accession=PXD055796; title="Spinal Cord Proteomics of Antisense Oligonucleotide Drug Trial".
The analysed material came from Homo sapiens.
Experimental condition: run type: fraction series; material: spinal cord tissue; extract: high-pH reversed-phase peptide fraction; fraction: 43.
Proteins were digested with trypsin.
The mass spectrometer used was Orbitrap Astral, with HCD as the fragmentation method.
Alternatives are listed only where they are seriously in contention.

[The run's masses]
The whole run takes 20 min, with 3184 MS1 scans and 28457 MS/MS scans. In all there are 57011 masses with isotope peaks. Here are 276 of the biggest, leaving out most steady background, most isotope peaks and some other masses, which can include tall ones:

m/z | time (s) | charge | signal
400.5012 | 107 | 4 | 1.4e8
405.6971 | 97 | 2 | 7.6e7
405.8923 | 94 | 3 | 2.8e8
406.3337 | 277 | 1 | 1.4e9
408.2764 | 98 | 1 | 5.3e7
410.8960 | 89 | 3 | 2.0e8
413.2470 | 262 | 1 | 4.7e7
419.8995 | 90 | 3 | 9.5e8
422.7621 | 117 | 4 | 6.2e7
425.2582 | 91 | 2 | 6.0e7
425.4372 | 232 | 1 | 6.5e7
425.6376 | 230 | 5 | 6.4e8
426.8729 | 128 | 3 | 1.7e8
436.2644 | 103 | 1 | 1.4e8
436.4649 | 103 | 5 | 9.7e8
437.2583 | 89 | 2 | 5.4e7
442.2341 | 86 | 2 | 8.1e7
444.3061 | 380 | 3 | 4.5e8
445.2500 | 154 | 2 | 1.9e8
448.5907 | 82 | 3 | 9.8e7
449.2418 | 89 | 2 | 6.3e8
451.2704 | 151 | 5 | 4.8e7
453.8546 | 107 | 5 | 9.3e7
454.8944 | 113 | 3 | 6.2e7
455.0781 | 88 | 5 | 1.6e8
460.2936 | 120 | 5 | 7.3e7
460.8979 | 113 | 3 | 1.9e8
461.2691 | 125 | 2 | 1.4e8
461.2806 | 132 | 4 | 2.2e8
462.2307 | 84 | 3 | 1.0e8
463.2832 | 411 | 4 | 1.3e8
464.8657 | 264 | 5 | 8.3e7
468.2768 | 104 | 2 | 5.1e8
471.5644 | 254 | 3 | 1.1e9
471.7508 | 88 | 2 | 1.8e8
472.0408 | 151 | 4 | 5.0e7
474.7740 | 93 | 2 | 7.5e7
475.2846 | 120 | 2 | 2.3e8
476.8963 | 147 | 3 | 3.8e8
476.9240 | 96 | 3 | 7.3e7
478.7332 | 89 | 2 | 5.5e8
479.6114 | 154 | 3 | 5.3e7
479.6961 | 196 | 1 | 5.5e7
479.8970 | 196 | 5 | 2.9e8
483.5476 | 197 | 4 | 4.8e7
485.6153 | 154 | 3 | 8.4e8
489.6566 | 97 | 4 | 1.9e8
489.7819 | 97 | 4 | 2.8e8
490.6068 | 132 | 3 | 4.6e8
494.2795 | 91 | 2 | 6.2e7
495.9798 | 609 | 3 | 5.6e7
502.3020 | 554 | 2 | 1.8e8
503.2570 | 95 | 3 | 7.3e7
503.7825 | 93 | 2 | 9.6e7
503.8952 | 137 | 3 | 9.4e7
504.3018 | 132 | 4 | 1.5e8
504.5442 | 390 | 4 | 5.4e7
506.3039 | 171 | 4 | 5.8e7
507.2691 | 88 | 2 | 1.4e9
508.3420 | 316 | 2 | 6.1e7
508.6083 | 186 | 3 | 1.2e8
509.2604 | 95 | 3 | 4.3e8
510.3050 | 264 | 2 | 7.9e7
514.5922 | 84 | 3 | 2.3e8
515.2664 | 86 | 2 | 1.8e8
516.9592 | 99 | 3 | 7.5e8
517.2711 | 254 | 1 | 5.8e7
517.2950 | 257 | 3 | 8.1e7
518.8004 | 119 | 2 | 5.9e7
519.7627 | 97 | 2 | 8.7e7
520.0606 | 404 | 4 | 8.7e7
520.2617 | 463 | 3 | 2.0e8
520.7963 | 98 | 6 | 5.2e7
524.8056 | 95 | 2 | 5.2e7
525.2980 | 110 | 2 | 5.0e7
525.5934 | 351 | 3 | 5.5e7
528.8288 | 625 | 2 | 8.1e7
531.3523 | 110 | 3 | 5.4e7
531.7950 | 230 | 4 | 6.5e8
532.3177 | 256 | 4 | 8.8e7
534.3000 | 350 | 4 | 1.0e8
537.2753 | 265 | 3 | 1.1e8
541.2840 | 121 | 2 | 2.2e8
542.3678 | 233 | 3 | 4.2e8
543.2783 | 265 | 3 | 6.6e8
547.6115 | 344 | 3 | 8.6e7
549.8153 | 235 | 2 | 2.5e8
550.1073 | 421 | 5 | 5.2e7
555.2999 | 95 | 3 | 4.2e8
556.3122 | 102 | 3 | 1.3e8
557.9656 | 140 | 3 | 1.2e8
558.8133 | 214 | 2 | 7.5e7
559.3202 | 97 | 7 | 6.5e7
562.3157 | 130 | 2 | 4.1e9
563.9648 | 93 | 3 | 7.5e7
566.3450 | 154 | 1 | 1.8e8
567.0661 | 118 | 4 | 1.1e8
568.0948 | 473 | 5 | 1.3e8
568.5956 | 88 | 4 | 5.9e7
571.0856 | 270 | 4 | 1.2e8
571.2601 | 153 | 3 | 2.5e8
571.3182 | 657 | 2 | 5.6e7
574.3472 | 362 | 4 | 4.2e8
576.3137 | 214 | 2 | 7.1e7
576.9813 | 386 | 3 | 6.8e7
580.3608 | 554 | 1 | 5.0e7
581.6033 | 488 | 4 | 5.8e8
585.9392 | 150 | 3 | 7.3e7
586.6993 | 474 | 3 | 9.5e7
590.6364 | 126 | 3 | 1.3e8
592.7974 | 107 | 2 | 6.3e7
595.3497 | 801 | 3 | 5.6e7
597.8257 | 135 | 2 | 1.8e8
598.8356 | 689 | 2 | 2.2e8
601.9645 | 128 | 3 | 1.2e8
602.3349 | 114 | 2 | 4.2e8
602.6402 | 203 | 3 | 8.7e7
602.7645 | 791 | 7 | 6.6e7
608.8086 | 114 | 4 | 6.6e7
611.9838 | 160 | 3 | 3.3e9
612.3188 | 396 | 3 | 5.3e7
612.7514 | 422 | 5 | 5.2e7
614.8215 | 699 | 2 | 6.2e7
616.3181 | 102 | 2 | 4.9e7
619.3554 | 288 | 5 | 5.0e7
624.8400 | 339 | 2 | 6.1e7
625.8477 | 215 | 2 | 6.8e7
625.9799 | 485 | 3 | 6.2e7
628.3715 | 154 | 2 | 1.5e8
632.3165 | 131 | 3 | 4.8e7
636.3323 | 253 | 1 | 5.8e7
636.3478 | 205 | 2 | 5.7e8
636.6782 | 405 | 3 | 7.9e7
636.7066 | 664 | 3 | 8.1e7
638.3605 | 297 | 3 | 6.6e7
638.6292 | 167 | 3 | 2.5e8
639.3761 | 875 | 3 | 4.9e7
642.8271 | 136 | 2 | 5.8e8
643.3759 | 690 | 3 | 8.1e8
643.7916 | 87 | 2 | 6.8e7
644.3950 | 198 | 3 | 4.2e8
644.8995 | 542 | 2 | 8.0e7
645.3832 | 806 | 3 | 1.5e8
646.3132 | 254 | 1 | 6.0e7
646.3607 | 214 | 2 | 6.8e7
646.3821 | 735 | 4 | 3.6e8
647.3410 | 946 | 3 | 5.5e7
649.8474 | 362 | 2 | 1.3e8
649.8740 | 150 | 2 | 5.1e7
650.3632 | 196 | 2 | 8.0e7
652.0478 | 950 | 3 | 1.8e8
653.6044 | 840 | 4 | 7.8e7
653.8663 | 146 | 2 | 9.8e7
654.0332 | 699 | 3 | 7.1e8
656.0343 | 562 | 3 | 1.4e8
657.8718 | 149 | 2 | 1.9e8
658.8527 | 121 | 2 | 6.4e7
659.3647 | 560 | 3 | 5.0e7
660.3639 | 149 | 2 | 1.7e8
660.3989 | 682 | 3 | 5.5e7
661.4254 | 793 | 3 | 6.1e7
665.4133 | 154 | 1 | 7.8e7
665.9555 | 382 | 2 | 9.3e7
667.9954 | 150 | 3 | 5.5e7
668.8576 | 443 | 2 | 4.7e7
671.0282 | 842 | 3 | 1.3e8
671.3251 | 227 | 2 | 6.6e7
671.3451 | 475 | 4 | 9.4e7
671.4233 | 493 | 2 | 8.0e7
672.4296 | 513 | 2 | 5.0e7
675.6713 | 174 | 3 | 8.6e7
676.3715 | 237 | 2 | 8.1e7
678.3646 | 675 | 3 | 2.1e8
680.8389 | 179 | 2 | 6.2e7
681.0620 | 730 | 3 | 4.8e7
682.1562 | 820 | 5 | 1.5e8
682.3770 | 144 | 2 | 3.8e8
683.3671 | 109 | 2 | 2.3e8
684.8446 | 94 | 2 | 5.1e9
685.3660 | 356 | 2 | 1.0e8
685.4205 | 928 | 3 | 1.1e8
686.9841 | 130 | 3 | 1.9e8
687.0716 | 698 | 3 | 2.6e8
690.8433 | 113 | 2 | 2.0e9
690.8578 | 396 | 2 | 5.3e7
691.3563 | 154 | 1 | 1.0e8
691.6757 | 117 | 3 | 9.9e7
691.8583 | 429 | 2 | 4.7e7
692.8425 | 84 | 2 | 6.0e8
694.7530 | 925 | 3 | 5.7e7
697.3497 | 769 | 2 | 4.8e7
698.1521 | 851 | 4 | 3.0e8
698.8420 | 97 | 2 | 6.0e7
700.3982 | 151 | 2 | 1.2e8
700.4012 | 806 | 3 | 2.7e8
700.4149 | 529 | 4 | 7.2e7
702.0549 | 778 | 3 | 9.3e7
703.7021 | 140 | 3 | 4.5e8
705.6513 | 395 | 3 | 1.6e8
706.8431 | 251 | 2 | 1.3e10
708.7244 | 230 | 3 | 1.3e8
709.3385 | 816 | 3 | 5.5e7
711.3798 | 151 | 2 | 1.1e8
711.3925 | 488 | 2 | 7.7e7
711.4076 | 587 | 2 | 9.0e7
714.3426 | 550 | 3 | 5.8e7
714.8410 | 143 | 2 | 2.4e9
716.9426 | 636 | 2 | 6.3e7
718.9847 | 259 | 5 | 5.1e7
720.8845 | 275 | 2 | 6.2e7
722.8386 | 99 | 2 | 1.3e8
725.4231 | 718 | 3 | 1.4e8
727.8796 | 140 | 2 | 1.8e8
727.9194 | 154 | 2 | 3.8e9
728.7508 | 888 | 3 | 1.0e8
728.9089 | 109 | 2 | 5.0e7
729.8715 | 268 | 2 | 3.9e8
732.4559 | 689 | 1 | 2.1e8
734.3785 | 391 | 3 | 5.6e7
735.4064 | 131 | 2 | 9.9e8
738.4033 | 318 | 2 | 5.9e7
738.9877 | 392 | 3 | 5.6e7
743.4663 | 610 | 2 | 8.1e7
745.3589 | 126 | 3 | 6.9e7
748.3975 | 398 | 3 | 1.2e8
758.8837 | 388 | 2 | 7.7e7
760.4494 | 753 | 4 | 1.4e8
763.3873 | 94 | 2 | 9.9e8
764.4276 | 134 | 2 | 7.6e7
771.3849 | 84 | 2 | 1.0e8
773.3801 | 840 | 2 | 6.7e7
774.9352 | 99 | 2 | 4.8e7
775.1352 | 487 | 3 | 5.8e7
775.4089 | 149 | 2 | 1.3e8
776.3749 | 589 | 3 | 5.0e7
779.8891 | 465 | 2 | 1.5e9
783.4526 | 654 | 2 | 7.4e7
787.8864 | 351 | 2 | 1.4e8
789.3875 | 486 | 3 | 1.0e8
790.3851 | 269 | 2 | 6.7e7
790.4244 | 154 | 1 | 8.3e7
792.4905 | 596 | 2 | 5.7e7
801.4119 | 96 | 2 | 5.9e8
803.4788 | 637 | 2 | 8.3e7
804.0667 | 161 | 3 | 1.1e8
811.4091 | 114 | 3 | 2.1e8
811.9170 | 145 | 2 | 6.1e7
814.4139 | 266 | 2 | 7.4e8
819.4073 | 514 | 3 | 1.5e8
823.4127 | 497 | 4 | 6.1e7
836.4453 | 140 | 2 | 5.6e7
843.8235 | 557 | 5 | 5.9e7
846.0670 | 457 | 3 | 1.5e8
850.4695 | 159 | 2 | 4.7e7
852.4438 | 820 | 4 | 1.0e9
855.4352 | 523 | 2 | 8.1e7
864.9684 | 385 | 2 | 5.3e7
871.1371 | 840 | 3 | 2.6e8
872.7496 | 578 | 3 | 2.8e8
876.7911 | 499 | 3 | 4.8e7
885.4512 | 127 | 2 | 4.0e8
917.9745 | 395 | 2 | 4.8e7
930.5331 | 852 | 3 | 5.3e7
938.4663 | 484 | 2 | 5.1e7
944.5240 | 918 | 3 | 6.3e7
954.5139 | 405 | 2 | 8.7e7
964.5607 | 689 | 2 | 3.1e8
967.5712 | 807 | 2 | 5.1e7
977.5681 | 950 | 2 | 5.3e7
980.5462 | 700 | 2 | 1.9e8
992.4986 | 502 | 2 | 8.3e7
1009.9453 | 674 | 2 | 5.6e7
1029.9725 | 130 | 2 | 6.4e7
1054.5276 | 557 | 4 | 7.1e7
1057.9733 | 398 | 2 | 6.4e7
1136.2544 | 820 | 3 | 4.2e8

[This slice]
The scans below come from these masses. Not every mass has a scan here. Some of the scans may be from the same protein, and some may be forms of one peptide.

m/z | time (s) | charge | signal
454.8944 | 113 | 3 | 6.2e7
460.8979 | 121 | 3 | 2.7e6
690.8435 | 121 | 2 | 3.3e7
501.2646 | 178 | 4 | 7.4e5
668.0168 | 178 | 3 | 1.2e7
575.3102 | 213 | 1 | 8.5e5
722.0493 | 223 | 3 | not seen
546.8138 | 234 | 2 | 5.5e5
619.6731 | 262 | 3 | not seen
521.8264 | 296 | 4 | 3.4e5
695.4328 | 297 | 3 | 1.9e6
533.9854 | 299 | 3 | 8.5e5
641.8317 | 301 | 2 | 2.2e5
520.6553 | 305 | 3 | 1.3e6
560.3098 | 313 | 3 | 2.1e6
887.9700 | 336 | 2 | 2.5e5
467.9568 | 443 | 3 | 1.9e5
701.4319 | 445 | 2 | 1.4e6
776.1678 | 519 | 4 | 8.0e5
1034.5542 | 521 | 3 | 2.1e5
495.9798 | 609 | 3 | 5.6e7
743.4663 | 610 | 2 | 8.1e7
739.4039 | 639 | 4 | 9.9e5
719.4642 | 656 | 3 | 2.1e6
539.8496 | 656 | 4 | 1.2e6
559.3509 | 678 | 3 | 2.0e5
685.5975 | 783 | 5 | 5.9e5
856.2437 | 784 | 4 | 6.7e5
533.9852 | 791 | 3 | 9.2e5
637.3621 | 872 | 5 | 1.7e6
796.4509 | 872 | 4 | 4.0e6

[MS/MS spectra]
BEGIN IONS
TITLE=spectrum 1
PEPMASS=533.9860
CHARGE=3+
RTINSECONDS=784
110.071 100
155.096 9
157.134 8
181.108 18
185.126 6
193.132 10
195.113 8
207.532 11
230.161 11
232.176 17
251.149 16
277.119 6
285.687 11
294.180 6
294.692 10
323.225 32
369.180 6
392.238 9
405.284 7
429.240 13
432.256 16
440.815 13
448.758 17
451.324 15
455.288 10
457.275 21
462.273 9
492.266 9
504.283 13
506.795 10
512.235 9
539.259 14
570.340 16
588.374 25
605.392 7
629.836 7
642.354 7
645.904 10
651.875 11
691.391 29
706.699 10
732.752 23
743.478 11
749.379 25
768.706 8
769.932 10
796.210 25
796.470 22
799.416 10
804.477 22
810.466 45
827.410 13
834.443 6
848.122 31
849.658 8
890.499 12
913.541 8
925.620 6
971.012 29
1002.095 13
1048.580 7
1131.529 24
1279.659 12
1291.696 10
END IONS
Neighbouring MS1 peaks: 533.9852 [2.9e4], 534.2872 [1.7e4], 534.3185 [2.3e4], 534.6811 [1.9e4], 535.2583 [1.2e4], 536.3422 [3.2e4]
Ion assignments:
110.071 imm H
294.692 y2^2
451.324 y1
455.288 y5^2
462.273 b6-H2O^2
504.283 y6-NH3^2
506.795 b7^2
588.374 y2
691.391 b4
796.470 y4
804.477 b5
What it could be:
1. [+304.2071]-ALSDLHAHK[+304.2071] - 90%

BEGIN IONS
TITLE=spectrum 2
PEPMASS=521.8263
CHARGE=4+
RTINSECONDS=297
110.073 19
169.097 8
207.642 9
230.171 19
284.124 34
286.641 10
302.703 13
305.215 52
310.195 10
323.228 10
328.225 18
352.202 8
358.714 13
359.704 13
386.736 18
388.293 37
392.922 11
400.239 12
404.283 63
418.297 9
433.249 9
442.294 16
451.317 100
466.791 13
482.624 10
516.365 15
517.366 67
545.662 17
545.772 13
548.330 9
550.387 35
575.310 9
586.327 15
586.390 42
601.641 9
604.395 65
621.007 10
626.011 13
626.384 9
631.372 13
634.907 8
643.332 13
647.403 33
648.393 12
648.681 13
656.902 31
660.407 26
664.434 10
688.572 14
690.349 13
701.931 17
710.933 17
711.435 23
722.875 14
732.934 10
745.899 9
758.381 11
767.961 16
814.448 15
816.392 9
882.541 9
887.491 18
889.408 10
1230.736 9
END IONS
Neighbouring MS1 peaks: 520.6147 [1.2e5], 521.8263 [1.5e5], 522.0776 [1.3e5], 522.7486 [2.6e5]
Ion assignments:
169.097 int. PA
284.124 int. PAD
305.215 tag ion
404.283 b1
451.317 y1
517.366 b2
550.387 y2
586.390 b3-H2O
604.395 b3
647.403 y3-NH3
648.393 y6-NH3^2
656.902 y6^2
660.407 b7^2
664.434 y3
701.931 b8-H2O^2
710.933 b8^2
711.435 b8^2 iso1
767.961 b9^2
What it could be:
1. [+304.2071]-VLSPADK[+304.2071]TNVK[+304.2071] - 99%

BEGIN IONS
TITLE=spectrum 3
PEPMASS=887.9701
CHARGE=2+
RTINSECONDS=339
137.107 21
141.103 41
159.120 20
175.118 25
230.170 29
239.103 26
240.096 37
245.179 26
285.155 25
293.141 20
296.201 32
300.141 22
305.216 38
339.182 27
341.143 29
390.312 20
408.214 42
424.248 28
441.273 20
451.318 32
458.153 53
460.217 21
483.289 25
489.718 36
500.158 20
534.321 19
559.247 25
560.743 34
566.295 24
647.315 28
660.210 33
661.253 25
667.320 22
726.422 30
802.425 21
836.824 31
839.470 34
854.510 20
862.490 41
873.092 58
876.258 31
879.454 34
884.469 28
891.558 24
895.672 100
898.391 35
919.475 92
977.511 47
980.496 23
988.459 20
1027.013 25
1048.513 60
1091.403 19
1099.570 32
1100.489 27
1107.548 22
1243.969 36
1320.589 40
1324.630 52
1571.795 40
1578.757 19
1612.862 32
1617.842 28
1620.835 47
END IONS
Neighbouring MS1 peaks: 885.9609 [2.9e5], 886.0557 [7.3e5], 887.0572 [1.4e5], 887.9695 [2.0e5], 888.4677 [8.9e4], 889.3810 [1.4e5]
Ion assignments: no ion series assigned
What it could be: unassigned

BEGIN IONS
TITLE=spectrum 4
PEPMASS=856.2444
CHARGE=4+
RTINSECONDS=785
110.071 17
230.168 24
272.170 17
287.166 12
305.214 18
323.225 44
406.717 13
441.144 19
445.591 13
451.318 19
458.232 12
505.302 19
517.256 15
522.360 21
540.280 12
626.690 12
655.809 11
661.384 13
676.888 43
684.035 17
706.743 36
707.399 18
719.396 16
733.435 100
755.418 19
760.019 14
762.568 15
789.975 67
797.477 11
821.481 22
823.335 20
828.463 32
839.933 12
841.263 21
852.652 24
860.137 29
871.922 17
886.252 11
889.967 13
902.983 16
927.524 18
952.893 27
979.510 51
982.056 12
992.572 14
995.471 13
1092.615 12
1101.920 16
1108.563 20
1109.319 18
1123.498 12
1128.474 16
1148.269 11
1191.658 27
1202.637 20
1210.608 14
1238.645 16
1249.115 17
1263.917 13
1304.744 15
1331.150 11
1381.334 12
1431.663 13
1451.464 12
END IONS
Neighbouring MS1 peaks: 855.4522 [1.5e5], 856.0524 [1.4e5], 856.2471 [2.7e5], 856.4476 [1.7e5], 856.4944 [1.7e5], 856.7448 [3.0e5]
Ion assignments:
110.071 imm H
272.170 y2
305.214 tag ion
540.280 int. PNSQL
676.888 b6^2
719.396 y6
733.435 b7^2
789.975 b8^2
979.510 y8
1191.658 y10
1304.744 y11
What it could be:
1. [+304.2071]-K[+304.2071]QEWTAIIPNSQLIVIPYPHNVPR - 90%

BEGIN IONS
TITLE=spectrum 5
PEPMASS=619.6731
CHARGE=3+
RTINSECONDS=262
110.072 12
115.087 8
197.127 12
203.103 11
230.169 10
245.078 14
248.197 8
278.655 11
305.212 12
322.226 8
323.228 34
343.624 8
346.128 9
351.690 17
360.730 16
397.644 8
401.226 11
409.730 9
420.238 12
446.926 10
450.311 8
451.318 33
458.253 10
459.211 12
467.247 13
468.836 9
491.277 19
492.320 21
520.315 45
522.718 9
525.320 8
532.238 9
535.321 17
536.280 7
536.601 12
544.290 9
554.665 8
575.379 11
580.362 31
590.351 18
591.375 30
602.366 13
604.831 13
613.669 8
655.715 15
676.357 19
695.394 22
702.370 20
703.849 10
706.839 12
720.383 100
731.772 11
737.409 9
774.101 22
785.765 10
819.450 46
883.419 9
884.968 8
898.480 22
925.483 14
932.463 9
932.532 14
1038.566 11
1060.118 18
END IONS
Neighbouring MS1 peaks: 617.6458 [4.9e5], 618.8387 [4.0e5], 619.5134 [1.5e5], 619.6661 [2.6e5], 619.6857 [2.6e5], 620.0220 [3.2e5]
Ion assignments:
305.212 tag ion
451.318 y1
459.211 int. LTED
491.277 b2
580.362 y2
613.669 precursor-H2O^3
695.394 y3
702.370 b4-H2O
720.383 b4
819.450 b5
925.483 y5
932.532 b6
1038.566 y6
What it could be:
1. [+304.2071]-ADQTVLTEDEK[+304.2071] - 99%

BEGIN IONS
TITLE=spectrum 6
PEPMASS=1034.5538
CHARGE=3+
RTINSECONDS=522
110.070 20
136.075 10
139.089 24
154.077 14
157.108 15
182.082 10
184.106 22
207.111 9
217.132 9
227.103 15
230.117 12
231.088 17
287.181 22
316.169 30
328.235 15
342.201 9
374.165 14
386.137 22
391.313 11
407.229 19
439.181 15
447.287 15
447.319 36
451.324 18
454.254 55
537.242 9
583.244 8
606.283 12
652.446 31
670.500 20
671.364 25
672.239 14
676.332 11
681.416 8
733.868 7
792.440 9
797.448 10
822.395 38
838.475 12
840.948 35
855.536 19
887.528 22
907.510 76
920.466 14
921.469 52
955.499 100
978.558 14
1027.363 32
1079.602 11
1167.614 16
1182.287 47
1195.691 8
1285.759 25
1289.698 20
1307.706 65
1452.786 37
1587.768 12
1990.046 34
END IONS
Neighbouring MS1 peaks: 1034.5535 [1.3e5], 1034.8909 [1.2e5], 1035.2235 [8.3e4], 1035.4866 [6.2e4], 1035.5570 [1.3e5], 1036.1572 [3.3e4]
Ion assignments:
451.324 y1
454.254 y5^2
681.416 y3
792.440 y4-H2O
907.510 y5
955.499 b11^2
978.558 y6
1079.602 y7
1195.691 b5
1289.698 y9-H2O
1307.706 y9
What it could be:
1. [+304.2071]-K[+304.2071]AEEEEEIDIDLTAPETEK[+304.2071] - 90%

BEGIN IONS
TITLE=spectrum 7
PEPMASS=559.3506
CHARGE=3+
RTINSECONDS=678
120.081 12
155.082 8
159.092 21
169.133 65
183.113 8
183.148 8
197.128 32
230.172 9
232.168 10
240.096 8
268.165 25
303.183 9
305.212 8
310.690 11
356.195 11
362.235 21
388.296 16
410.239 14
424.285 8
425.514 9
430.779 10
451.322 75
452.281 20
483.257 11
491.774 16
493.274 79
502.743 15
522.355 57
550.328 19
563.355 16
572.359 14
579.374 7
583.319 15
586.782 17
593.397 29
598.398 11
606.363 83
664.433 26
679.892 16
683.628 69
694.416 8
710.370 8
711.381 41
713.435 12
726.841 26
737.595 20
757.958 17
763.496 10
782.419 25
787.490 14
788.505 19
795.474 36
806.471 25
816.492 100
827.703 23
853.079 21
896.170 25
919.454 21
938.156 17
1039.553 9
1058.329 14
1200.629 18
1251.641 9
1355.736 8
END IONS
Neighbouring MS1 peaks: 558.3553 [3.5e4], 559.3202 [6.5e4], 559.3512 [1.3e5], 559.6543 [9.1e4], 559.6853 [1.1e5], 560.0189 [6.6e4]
Ion assignments:
268.165 int. PVA
305.212 tag ion
362.235 b1
410.239 int. PVAAA
430.779 y6^2
451.322 y1
493.274 b2
522.355 y2
593.397 y3
606.363 b3
664.433 y4
763.496 y5
788.505 a5
816.492 b5
What it could be:
1. [+304.2071]-GMLPIPVAAAK[+304.2071] - 99%

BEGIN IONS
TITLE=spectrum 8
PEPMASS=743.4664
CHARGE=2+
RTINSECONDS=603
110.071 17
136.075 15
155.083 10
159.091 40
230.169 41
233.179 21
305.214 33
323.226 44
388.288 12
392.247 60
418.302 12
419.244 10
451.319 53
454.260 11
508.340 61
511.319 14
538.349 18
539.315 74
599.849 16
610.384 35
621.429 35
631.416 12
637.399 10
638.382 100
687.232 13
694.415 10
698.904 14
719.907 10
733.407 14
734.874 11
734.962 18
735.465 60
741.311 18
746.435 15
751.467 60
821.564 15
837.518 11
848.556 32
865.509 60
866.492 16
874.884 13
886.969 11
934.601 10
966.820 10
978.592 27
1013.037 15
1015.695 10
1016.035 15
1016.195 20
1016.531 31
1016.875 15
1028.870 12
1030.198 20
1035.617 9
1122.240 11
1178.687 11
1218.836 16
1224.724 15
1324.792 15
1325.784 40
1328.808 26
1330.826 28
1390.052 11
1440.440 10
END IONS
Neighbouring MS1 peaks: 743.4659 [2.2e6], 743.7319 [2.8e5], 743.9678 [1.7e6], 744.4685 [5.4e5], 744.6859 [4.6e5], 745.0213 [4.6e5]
Ion assignments:
305.214 tag ion
392.247 b1
451.319 y1
508.340 y2
511.319 a2
539.315 b2
610.384 a3
621.429 y3
638.382 b3
734.962 precursor-NH3^2
735.465 y4
751.467 b4
837.518 a5
848.556 y5
865.509 b5
978.592 b6
1035.617 b7
What it could be:
1. [+304.2071]-SFVLNLGK[+304.2071] - 99%

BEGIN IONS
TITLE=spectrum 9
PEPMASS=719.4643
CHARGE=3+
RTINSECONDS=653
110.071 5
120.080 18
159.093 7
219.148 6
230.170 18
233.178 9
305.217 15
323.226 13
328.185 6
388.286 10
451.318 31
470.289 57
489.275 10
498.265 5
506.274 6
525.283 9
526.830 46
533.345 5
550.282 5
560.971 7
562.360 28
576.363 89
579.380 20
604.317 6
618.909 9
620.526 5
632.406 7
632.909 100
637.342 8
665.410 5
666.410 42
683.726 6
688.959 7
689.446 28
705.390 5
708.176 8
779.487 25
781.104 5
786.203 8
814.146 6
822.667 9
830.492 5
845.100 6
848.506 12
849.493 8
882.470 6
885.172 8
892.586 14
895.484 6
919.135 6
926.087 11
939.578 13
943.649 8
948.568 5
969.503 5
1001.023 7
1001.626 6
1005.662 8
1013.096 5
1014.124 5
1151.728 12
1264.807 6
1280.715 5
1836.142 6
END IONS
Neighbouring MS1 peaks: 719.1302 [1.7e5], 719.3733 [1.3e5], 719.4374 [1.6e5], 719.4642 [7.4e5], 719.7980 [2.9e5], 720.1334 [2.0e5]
Ion assignments:
328.185 int. DIV
451.318 y1
470.289 b3^2
526.830 b4^2
562.360 y2-NH3
576.363 b5^2
579.380 y2
632.909 b6^2
666.410 y3
689.446 b7^2
779.487 y4
892.586 y5
939.578 b3
1005.662 y6
1151.728 b5
1264.807 b6
What it could be:
1. [+304.2071]-K[+304.2071]SDIVLLLSQK[+304.2071] - 99%

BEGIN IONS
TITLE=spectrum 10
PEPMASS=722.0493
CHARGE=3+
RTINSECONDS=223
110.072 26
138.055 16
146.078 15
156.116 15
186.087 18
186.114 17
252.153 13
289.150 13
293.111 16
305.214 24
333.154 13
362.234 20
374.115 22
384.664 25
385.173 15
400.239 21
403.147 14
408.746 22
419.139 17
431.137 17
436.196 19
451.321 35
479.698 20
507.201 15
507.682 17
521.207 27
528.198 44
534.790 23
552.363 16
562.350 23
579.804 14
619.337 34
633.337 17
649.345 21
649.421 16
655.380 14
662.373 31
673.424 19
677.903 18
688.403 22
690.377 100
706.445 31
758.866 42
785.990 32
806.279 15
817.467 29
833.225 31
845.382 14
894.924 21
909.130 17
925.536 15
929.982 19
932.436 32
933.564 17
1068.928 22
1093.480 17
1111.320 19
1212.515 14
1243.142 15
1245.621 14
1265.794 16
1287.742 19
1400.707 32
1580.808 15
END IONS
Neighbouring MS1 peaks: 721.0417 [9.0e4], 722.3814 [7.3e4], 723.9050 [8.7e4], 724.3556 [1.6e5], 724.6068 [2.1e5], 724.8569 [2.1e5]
Ion assignments:
305.214 tag ion
362.234 b1
408.746 y5-H2O^2
451.321 y1
528.198 int. PGEED
552.363 y2
619.337 b4
649.421 y3
690.377 b5
706.445 y4
817.467 y5-NH3
What it could be:
1. [+304.2071]-GEAGAPGEEDIQGPTK[+304.2071] - 90%

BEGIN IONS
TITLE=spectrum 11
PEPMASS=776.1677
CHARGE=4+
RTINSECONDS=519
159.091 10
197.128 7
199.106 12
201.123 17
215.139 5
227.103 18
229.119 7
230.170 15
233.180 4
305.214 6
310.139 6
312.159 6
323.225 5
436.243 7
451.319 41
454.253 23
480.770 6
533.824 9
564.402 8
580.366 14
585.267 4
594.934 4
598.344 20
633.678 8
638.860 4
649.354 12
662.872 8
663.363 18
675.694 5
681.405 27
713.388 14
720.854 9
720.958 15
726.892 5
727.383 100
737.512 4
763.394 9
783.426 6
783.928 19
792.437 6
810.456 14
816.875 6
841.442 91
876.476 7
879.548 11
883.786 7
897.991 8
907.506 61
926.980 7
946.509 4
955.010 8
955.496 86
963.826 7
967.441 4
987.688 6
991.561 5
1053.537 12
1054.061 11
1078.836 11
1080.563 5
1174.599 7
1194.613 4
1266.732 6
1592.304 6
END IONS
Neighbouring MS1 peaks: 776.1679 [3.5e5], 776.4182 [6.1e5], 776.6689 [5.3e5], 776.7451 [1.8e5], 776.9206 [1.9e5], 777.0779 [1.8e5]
The same neutral mass as scan 6, at another charge and at about the same time. The peaks in common include that scan's b11^2, y1, y3, y5 and y5^2.
Ion assignments:
197.128 int. LT-H2O
199.106 int. PE-CO
201.123 int. ID-CO
215.139 int. LT
227.103 int. PE
229.119 int. ID
305.214 tag ion
451.319 y1
454.253 y5^2
480.770 y6-H2O^2
533.824 b4^2
580.366 y2
598.344 b5^2
662.872 b6^2
681.405 y3
727.383 b7^2
737.512 b1
783.928 b8^2
792.437 y4-H2O
810.456 y4
841.442 b9^2
897.991 b10^2
907.506 y5
946.509 b11-H2O^2
955.496 b11^2
1053.537 b13-H2O^2
1054.061 b13-NH3^2
What it could be:
1. [+304.2071]-K[+304.2071]AEEEEEIDIDLTAPETEK[+304.2071] - 99%

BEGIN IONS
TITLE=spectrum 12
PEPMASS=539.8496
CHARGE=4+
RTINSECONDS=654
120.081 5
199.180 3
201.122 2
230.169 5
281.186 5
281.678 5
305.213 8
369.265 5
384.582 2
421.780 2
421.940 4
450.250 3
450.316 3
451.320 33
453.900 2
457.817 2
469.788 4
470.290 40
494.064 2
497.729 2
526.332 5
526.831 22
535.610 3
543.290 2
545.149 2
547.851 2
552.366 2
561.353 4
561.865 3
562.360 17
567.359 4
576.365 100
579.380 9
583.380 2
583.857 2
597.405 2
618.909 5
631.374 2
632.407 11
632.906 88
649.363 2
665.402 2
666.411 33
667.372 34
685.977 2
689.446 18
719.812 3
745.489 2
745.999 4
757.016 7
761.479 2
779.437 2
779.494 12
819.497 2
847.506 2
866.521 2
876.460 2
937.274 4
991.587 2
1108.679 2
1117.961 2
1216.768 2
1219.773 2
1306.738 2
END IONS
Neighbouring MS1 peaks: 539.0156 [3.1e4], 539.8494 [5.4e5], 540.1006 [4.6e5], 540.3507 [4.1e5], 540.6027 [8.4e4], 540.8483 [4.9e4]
The same neutral mass as scan 9, at another charge and at about the same time. Shared peaks include scan 9's b4^2, b5^2, b6^2, b7^2, y1, y2, y3 and y4.
Ion assignments:
201.122 int. LS
281.678 y2-NH3^2
305.213 tag ion
369.265 b1^2
451.320 y1
470.290 b3^2
526.831 b4^2
562.360 y2-NH3
567.359 b5-H2O^2
576.365 b5^2
579.380 y2
632.906 b6^2
666.411 y3
689.446 b7^2
745.999 b8^2
761.479 y4-H2O
779.494 y4
What it could be:
1. [+304.2071]-K[+304.2071]SDIVLLLSQK[+304.2071] - 99%

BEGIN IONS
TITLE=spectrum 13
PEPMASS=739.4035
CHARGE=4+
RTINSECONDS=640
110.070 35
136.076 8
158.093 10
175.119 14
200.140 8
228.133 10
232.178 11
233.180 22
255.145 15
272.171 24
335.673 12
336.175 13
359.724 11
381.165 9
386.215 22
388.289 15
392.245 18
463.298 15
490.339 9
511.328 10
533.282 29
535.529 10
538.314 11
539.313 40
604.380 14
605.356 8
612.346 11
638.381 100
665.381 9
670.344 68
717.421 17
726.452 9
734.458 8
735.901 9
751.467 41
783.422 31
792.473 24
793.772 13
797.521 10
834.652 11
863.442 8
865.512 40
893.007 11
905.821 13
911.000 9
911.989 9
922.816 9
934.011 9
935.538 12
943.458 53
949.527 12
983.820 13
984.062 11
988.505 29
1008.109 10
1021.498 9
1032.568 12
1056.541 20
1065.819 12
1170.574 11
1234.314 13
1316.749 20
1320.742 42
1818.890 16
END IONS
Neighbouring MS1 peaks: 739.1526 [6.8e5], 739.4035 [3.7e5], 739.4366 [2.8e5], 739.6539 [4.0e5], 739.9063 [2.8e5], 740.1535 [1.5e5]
Ion assignments:
110.070 imm H
158.093 y1-NH3
175.119 y1
200.140 int. LN-CO
228.133 int. LN
255.145 y2-NH3
272.171 y2
335.673 y5^2
336.175 y5^2 iso1
386.215 y3
392.245 b1
511.328 a2
533.282 y4
539.313 b2
605.356 int. GK[+304.2071]D
638.381 b3
670.344 y5
734.458 b8^2
751.467 b4
783.422 y6
865.512 b5
943.458 y7
949.527 b12^2
988.505 y14^2
1056.541 y8
1170.574 y9
What it could be:
1. [+304.2071]-SFVLNLGK[+304.2071]DSNNLC[+57.0215]LHFNPR as its M+1 isotope - 99%

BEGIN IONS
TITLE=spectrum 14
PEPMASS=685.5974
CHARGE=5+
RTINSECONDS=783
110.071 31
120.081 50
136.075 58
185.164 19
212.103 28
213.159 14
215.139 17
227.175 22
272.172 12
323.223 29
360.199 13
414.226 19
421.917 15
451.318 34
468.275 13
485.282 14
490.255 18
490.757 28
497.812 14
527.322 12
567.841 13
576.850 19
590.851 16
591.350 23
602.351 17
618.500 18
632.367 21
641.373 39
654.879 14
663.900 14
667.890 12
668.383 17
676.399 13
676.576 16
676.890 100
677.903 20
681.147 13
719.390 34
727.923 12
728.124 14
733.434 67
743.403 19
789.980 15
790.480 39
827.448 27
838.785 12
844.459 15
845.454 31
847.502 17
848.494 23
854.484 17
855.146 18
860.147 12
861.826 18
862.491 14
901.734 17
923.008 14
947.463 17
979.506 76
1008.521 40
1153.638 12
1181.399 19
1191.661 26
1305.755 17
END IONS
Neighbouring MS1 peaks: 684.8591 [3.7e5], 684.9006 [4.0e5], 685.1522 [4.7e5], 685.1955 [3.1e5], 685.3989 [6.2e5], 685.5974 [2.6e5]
Ion assignments:
110.071 imm H
136.075 imm Y
272.172 y2
360.199 y6^2
485.282 y4
490.255 y8^2
490.757 y8^2 iso1
497.812 b3^2
590.851 b4^2
591.350 b4^2 iso1
632.367 b5-H2O^2
641.373 b5^2
667.890 b6-H2O^2
668.383 b6-NH3^2
676.890 b6^2
719.390 y6
733.434 b7^2
789.980 b8^2
790.480 b8^2 iso1
979.506 y8
1191.661 y10
What it could be:
1. [+304.2071]-K[+304.2071]QEWTAIIPNSQLIVIPYPHNVPR as its M+2 isotope - 90%

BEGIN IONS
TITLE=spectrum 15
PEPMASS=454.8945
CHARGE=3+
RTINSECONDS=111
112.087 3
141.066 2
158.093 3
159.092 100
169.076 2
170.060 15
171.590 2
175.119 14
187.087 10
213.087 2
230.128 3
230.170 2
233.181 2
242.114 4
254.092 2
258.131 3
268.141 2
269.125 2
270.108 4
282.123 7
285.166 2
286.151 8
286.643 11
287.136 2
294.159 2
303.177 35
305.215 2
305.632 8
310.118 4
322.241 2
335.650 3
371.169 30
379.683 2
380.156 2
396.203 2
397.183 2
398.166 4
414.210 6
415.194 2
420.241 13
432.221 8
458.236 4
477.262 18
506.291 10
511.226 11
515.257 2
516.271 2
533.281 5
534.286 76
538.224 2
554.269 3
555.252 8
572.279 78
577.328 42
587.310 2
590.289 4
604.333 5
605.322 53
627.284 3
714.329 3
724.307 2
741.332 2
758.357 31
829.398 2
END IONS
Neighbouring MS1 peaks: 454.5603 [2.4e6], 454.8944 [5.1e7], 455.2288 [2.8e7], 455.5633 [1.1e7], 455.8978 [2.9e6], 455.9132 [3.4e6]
Ion assignments:
112.087 imm R-NH3
141.066 int. GT[-18.0106]
158.093 y1-NH3
159.092 imm W
175.119 y1
213.087 int. T[-18.0106]E
258.131 y4^2
270.108 int. GT[-18.0106]E
285.166 y2-H2O
286.151 y2-NH3
286.643 y5^2
303.177 y2
305.215 tag ion
371.169 y6-NH3^2
379.683 y6^2
398.166 int. GT[-18.0106]EQ
414.210 y3-H2O
420.241 b1
432.221 y3
477.262 b2
506.291 a3
515.257 y4
516.271 b3-H2O
534.286 b3
554.269 y5-H2O
555.252 y5-NH3
572.279 y5
577.328 a4
587.310 b4-H2O
605.322 b4
741.332 y6-NH3
758.357 y6
829.398 y7
What it could be:
1. [+304.2071]-DGGAWGT[-18.0106]EQR - 65%
2. [+304.2071]-DGGAWGTE[-18.0106]QR - 25%

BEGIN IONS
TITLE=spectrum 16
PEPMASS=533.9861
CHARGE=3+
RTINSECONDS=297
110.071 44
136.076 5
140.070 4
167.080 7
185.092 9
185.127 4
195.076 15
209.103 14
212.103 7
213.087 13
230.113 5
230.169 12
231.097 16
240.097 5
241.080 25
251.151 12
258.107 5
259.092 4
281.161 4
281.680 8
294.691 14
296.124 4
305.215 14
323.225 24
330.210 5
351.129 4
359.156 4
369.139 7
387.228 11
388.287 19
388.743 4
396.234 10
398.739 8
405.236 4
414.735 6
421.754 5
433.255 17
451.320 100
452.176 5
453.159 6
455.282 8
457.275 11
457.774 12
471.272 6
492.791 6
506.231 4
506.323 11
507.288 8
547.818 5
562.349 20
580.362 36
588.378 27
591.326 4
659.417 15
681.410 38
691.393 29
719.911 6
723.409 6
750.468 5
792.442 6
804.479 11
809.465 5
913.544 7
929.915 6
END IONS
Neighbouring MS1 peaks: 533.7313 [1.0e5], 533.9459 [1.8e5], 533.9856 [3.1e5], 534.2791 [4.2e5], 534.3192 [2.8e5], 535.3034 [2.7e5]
Same precursor as scan 1, but 8 min earlier. The peaks in common include that scan's b4, b5, y1, y2, y2^2 and y5^2.
Ion assignments:
110.071 imm H
294.691 y2^2
305.215 tag ion
330.210 y3^2
398.739 y4^2
451.320 y1
455.282 y5^2
471.272 b6^2
588.378 y2
659.417 y3
691.393 b4
804.479 b5
What it could be:
1. [+304.2071]-ALSDLHAHK[+304.2071] - 98%

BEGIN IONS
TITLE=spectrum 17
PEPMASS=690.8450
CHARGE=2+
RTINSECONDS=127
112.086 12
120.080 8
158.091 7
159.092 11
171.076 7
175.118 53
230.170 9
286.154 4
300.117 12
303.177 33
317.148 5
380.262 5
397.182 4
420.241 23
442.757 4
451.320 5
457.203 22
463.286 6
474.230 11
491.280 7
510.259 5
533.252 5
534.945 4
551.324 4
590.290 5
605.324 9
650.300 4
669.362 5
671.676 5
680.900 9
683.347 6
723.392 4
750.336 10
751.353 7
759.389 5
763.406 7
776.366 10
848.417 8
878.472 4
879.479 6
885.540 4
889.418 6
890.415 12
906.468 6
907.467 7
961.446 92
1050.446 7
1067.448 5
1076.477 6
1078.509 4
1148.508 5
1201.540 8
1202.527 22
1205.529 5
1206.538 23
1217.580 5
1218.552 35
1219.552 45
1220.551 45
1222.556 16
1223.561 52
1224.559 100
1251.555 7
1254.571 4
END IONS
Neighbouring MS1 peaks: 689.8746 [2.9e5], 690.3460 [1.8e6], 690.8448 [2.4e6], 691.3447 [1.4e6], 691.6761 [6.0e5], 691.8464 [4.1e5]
Ion assignments:
112.086 imm R-NH3
158.091 y1-NH3
159.092 imm W
175.118 y1
286.154 y2-NH3
303.177 y2
420.241 b1
590.290 y5
605.324 b4
776.366 y6
848.417 b6
961.446 y9
1078.509 b8
What it could be:
1. [+304.2071]-DGGAWGTEQR - 98%

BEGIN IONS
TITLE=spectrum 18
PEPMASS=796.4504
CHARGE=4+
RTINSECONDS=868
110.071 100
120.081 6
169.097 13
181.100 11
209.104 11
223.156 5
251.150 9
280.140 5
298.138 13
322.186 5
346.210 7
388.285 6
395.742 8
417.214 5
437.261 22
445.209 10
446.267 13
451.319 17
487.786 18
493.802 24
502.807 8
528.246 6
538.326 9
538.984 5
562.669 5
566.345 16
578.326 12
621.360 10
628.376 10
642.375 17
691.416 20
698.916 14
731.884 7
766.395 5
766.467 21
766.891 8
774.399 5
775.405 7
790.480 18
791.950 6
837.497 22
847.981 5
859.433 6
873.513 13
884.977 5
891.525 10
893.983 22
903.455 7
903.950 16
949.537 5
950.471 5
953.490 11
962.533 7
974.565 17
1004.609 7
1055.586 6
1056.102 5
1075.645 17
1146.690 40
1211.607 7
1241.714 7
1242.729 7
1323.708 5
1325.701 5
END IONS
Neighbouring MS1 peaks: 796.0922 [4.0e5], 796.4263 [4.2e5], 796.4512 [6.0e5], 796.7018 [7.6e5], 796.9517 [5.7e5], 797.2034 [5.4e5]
Ion assignments:
110.071 imm H
120.081 imm F
169.097 int. PA
209.104 int. AH
223.156 int. HL-CO
251.150 int. HL
280.140 int. AAH
298.138 int. PAE
322.186 int. AHL
417.214 int. FTPA
445.209 int. PAEF
451.319 y1
487.786 y6^2
566.345 y2
578.326 b2
621.360 y9^2
642.375 b9^2
691.416 b3
698.916 b10^2
766.467 y4
790.480 b4
791.950 precursor-H2O^4
837.497 y5
873.513 b5-H2O
884.977 y14-H2O^2
891.525 b5
893.983 y14^2
962.533 b15-H2O^2
974.565 y6
1004.609 b6
1055.586 b17^2
1075.645 b7
1146.690 b8
1241.714 y9
What it could be:
1. [+304.2071]-C[+57.0215]LLVTLAAHLPAEFTPAVHASLDK[+304.2071] - 99%

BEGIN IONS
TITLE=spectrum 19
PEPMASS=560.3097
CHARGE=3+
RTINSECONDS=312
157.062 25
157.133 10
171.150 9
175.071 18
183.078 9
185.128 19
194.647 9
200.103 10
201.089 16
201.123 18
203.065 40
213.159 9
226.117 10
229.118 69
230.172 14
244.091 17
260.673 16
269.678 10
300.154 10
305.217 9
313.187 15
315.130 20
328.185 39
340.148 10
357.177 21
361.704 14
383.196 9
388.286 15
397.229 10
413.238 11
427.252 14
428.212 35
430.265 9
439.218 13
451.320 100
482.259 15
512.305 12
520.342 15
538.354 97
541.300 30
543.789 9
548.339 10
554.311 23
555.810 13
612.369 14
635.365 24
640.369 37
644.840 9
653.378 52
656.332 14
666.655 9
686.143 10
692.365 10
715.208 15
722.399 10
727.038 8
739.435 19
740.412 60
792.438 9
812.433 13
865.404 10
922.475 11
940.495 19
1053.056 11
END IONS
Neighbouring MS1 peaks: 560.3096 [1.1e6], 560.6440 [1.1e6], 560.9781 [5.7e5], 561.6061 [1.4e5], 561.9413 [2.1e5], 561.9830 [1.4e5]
Ion assignments:
157.133 a2
175.071 int. SD-CO
183.078 int. EA-H2O
185.128 b2
200.103 int. AQ
201.089 int. EA
201.123 int. DL-CO
203.065 int. SD
213.159 int. LV
229.118 int. DL
244.091 int. QD
260.673 y2-H2O^2
269.678 y2^2
300.154 int. VEA
305.217 tag ion
313.187 b3
315.130 int. AQD
328.185 int. DLV
357.177 int. QDL
361.704 y4-H2O^2
397.229 y5-H2O^2
427.252 int. DLVV
428.212 b4
451.320 y1
520.342 y2-H2O
538.354 y2
541.300 b5
554.311 precursor-H2O^3
612.369 a6
635.365 y3-H2O
640.369 b6
653.378 y3
722.399 b7-NH3
739.435 b7
740.412 y4
940.495 y6
What it could be:
1. LAQDLVVEASDSK[+304.2071] - 99%

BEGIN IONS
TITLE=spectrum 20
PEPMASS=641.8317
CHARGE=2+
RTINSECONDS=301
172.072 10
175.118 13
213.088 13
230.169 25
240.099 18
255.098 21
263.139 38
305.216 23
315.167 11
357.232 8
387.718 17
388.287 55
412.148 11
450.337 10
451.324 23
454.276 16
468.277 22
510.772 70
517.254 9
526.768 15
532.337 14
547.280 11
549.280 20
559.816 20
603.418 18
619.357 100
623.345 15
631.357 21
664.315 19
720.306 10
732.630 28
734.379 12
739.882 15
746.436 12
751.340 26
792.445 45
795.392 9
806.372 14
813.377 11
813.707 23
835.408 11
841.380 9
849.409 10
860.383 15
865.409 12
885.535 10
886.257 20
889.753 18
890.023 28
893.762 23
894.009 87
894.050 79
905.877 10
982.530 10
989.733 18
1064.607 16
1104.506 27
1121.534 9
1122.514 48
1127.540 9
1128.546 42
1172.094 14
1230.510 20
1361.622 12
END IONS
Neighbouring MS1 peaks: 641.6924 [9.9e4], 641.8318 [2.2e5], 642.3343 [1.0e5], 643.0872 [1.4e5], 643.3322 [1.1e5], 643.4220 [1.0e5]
Ion assignments:
263.139 y2
305.216 tag ion
454.276 int. SIRP
510.772 b6^2
549.280 b2
619.357 y5
664.315 b3
734.379 y6
751.340 b4
849.409 y7
What it could be:
1. [+304.2071]-EDDSIRPF - 95%

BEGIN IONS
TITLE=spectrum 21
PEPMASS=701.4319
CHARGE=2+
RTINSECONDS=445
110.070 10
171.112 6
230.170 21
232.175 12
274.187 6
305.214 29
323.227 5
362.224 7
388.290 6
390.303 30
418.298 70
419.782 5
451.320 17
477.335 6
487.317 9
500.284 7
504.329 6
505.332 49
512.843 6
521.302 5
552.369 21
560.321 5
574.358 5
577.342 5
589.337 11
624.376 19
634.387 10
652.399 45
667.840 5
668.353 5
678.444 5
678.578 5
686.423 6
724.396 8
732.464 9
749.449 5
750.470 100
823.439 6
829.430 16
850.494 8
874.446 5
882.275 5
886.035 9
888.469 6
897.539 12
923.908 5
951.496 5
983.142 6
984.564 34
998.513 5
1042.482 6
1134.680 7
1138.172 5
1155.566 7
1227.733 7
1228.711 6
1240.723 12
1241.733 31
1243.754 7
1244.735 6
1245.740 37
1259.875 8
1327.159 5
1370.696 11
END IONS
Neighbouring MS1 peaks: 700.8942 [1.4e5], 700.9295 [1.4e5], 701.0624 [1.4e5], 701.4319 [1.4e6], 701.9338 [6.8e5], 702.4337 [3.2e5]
Ion assignments:
305.214 tag ion
390.303 a1
418.298 b1
451.320 y1
477.335 a2
487.317 b2-H2O
505.332 b2
552.369 y2
634.387 b3-H2O
652.399 b3
732.464 y4-H2O
749.449 b4
750.470 y4
850.494 b5
897.539 y5
984.564 y6
What it could be:
1. [+304.2071]-LSFPTTK[+304.2071] - 99%

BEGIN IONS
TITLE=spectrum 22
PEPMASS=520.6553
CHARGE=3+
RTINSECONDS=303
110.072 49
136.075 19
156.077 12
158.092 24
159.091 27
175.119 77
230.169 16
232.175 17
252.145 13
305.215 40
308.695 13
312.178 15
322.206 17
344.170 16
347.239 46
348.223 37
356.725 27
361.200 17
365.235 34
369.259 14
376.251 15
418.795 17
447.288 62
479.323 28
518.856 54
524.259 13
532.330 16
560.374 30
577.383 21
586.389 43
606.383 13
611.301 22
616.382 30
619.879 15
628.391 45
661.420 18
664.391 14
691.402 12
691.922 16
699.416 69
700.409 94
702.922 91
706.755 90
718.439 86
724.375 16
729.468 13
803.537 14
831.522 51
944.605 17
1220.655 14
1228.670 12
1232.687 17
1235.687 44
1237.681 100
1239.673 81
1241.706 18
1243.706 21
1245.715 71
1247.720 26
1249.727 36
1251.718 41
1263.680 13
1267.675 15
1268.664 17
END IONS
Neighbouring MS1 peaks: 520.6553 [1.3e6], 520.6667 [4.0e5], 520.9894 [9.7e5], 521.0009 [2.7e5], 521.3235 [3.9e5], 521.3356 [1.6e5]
Ion assignments:
136.075 imm Y
158.092 y1-NH3
159.091 imm W
175.119 y1
305.215 tag ion
344.170 y2-NH3
361.200 y2
369.259 b1^2
418.795 b2^2
518.856 b4^2
524.259 y3
611.301 y4
724.375 y5
What it could be:
1. [+304.2071]-K[+304.2071]VISYWR - 99%

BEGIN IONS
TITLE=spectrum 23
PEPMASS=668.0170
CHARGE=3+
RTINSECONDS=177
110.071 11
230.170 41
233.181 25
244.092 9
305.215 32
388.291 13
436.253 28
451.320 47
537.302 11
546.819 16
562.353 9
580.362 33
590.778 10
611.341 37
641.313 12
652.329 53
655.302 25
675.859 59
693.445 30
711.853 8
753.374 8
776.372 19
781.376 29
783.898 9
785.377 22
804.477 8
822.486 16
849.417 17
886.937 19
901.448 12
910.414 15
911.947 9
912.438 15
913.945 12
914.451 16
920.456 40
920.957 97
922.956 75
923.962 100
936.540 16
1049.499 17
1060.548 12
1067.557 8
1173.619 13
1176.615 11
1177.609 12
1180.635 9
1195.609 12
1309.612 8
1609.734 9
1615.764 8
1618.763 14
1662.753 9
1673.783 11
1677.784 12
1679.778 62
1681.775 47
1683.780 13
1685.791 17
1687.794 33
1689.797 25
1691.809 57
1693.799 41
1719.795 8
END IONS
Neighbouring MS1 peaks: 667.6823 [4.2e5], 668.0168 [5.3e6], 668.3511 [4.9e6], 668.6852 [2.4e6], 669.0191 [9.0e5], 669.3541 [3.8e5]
Ion assignments:
305.215 tag ion
436.253 b1
451.320 y1
537.302 b2
546.819 y6^2
562.353 y2-H2O
580.362 y2
590.778 b7^2
611.341 y7^2
652.329 b3
655.302 b8^2
675.859 y8^2
693.445 y3
711.853 b9^2
753.374 a4
776.372 b10^2
781.376 b4
783.898 y10^2
804.477 y4-H2O
822.486 y4
910.414 b5
936.540 y5
1049.499 b6-NH3
1309.612 b8
What it could be:
1. [+304.2071]-MTDEERNELEK[+304.2071] - 99%

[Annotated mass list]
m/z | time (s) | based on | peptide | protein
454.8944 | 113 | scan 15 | [+304.2071]-DGGAWGT[-18.0106]EQR (site uncertain) | LGALS1
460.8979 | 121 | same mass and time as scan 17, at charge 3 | [+304.2071]-DGGAWGTEQR | LGALS1
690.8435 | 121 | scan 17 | [+304.2071]-DGGAWGTEQR | LGALS1
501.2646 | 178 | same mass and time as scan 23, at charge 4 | [+304.2071]-MTDEERNELEK[+304.2071] | DST
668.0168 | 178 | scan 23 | [+304.2071]-MTDEERNELEK[+304.2071] | DST
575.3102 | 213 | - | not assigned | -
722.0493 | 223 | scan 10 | [+304.2071]-GEAGAPGEEDIQGPTK[+304.2071] | CHGB
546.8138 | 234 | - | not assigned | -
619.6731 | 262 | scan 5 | [+304.2071]-ADQTVLTEDEK[+304.2071] | CHGB
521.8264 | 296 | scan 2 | [+304.2071]-VLSPADK[+304.2071]TNVK[+304.2071] | HBA1 (or a close relative)
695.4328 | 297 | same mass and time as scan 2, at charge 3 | [+304.2071]-VLSPADK[+304.2071]TNVK[+304.2071] | HBA1 (or a close relative)
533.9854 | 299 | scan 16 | [+304.2071]-ALSDLHAHK[+304.2071] | HBA1 (or a close relative)
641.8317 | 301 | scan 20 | [+304.2071]-EDDSIRPF | EPHX1
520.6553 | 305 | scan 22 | [+304.2071]-K[+304.2071]VISYWR | EPHX1
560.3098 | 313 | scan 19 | LAQDLVVEASDSK[+304.2071] | DST
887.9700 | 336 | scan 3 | not assigned | -
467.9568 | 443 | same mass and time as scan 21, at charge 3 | [+304.2071]-LSFPTTK[+304.2071] | HBA1 (or a close relative)
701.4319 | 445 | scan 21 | [+304.2071]-LSFPTTK[+304.2071] | HBA1 (or a close relative)
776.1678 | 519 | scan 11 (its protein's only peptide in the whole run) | [+304.2071]-K[+304.2071]AEEEEEIDIDLTAPETEK[+304.2071] | PCP4L1 (rests on one peptide)
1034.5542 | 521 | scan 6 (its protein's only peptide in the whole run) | [+304.2071]-K[+304.2071]AEEEEEIDIDLTAPETEK[+304.2071] | PCP4L1 (rests on one peptide)
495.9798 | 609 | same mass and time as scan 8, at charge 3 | [+304.2071]-SFVLNLGK[+304.2071] | LGALS1
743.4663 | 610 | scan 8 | [+304.2071]-SFVLNLGK[+304.2071] | LGALS1
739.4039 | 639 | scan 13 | [+304.2071]-SFVLNLGK[+304.2071]DSNNLC[+57.0215]LHFNPR as its M+1 isotope | LGALS1
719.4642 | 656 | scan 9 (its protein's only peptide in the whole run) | [+304.2071]-K[+304.2071]SDIVLLLSQK[+304.2071] | FER (rests on one peptide)
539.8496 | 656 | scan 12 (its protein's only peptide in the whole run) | [+304.2071]-K[+304.2071]SDIVLLLSQK[+304.2071] | FER (rests on one peptide)
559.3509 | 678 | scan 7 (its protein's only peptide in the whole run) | [+304.2071]-GMLPIPVAAAK[+304.2071] | MICU3 (rests on one peptide)
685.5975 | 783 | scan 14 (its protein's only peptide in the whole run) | [+304.2071]-K[+304.2071]QEWTAIIPNSQLIVIPYPHNVPR as its M+2 isotope | ITFG1 (rests on one peptide)
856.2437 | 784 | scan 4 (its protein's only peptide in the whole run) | [+304.2071]-K[+304.2071]QEWTAIIPNSQLIVIPYPHNVPR | ITFG1 (rests on one peptide)
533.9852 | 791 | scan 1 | [+304.2071]-ALSDLHAHK[+304.2071] | HBA1 (or a close relative)
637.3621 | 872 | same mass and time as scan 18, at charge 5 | [+304.2071]-C[+57.0215]LLVTLAAHLPAEFTPAVHASLDK[+304.2071] | HBA1 (or a close relative)
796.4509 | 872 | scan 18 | [+304.2071]-C[+57.0215]LLVTLAAHLPAEFTPAVHASLDK[+304.2071] | HBA1 (or a close relative)

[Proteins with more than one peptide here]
- Scans 1, 2, 16, 18 and 21: 4 peptides of Hemoglobin subunit alpha (HBA1, P69905). These scans cover residues 2-12, 35-41, 83-91 and 105-128 of its 142 residues.
- Scans 5 and 10: 2 peptides of Secretogranin-1 (CHGB, P05060). These scans cover residues 102-117 and 643-653 of its 677 residues.
- Scans 8, 13, 15 and 17: 3 peptides of Galectin-1 (LGALS1, P09382). These scans cover residues 30-49 and 65-74 of its 135 residues.
- Scans 19 and 23: 2 peptides of Dystonin (DST, Q03001). These scans cover residues 1506-1516 and 5124-5136 of its 7570 residues.
- Scans 20 and 22: 2 peptides of Epoxide hydrolase 1 (EPHX1, P07099). These scans cover residues 44-51 and 92-98 of its 455 residues.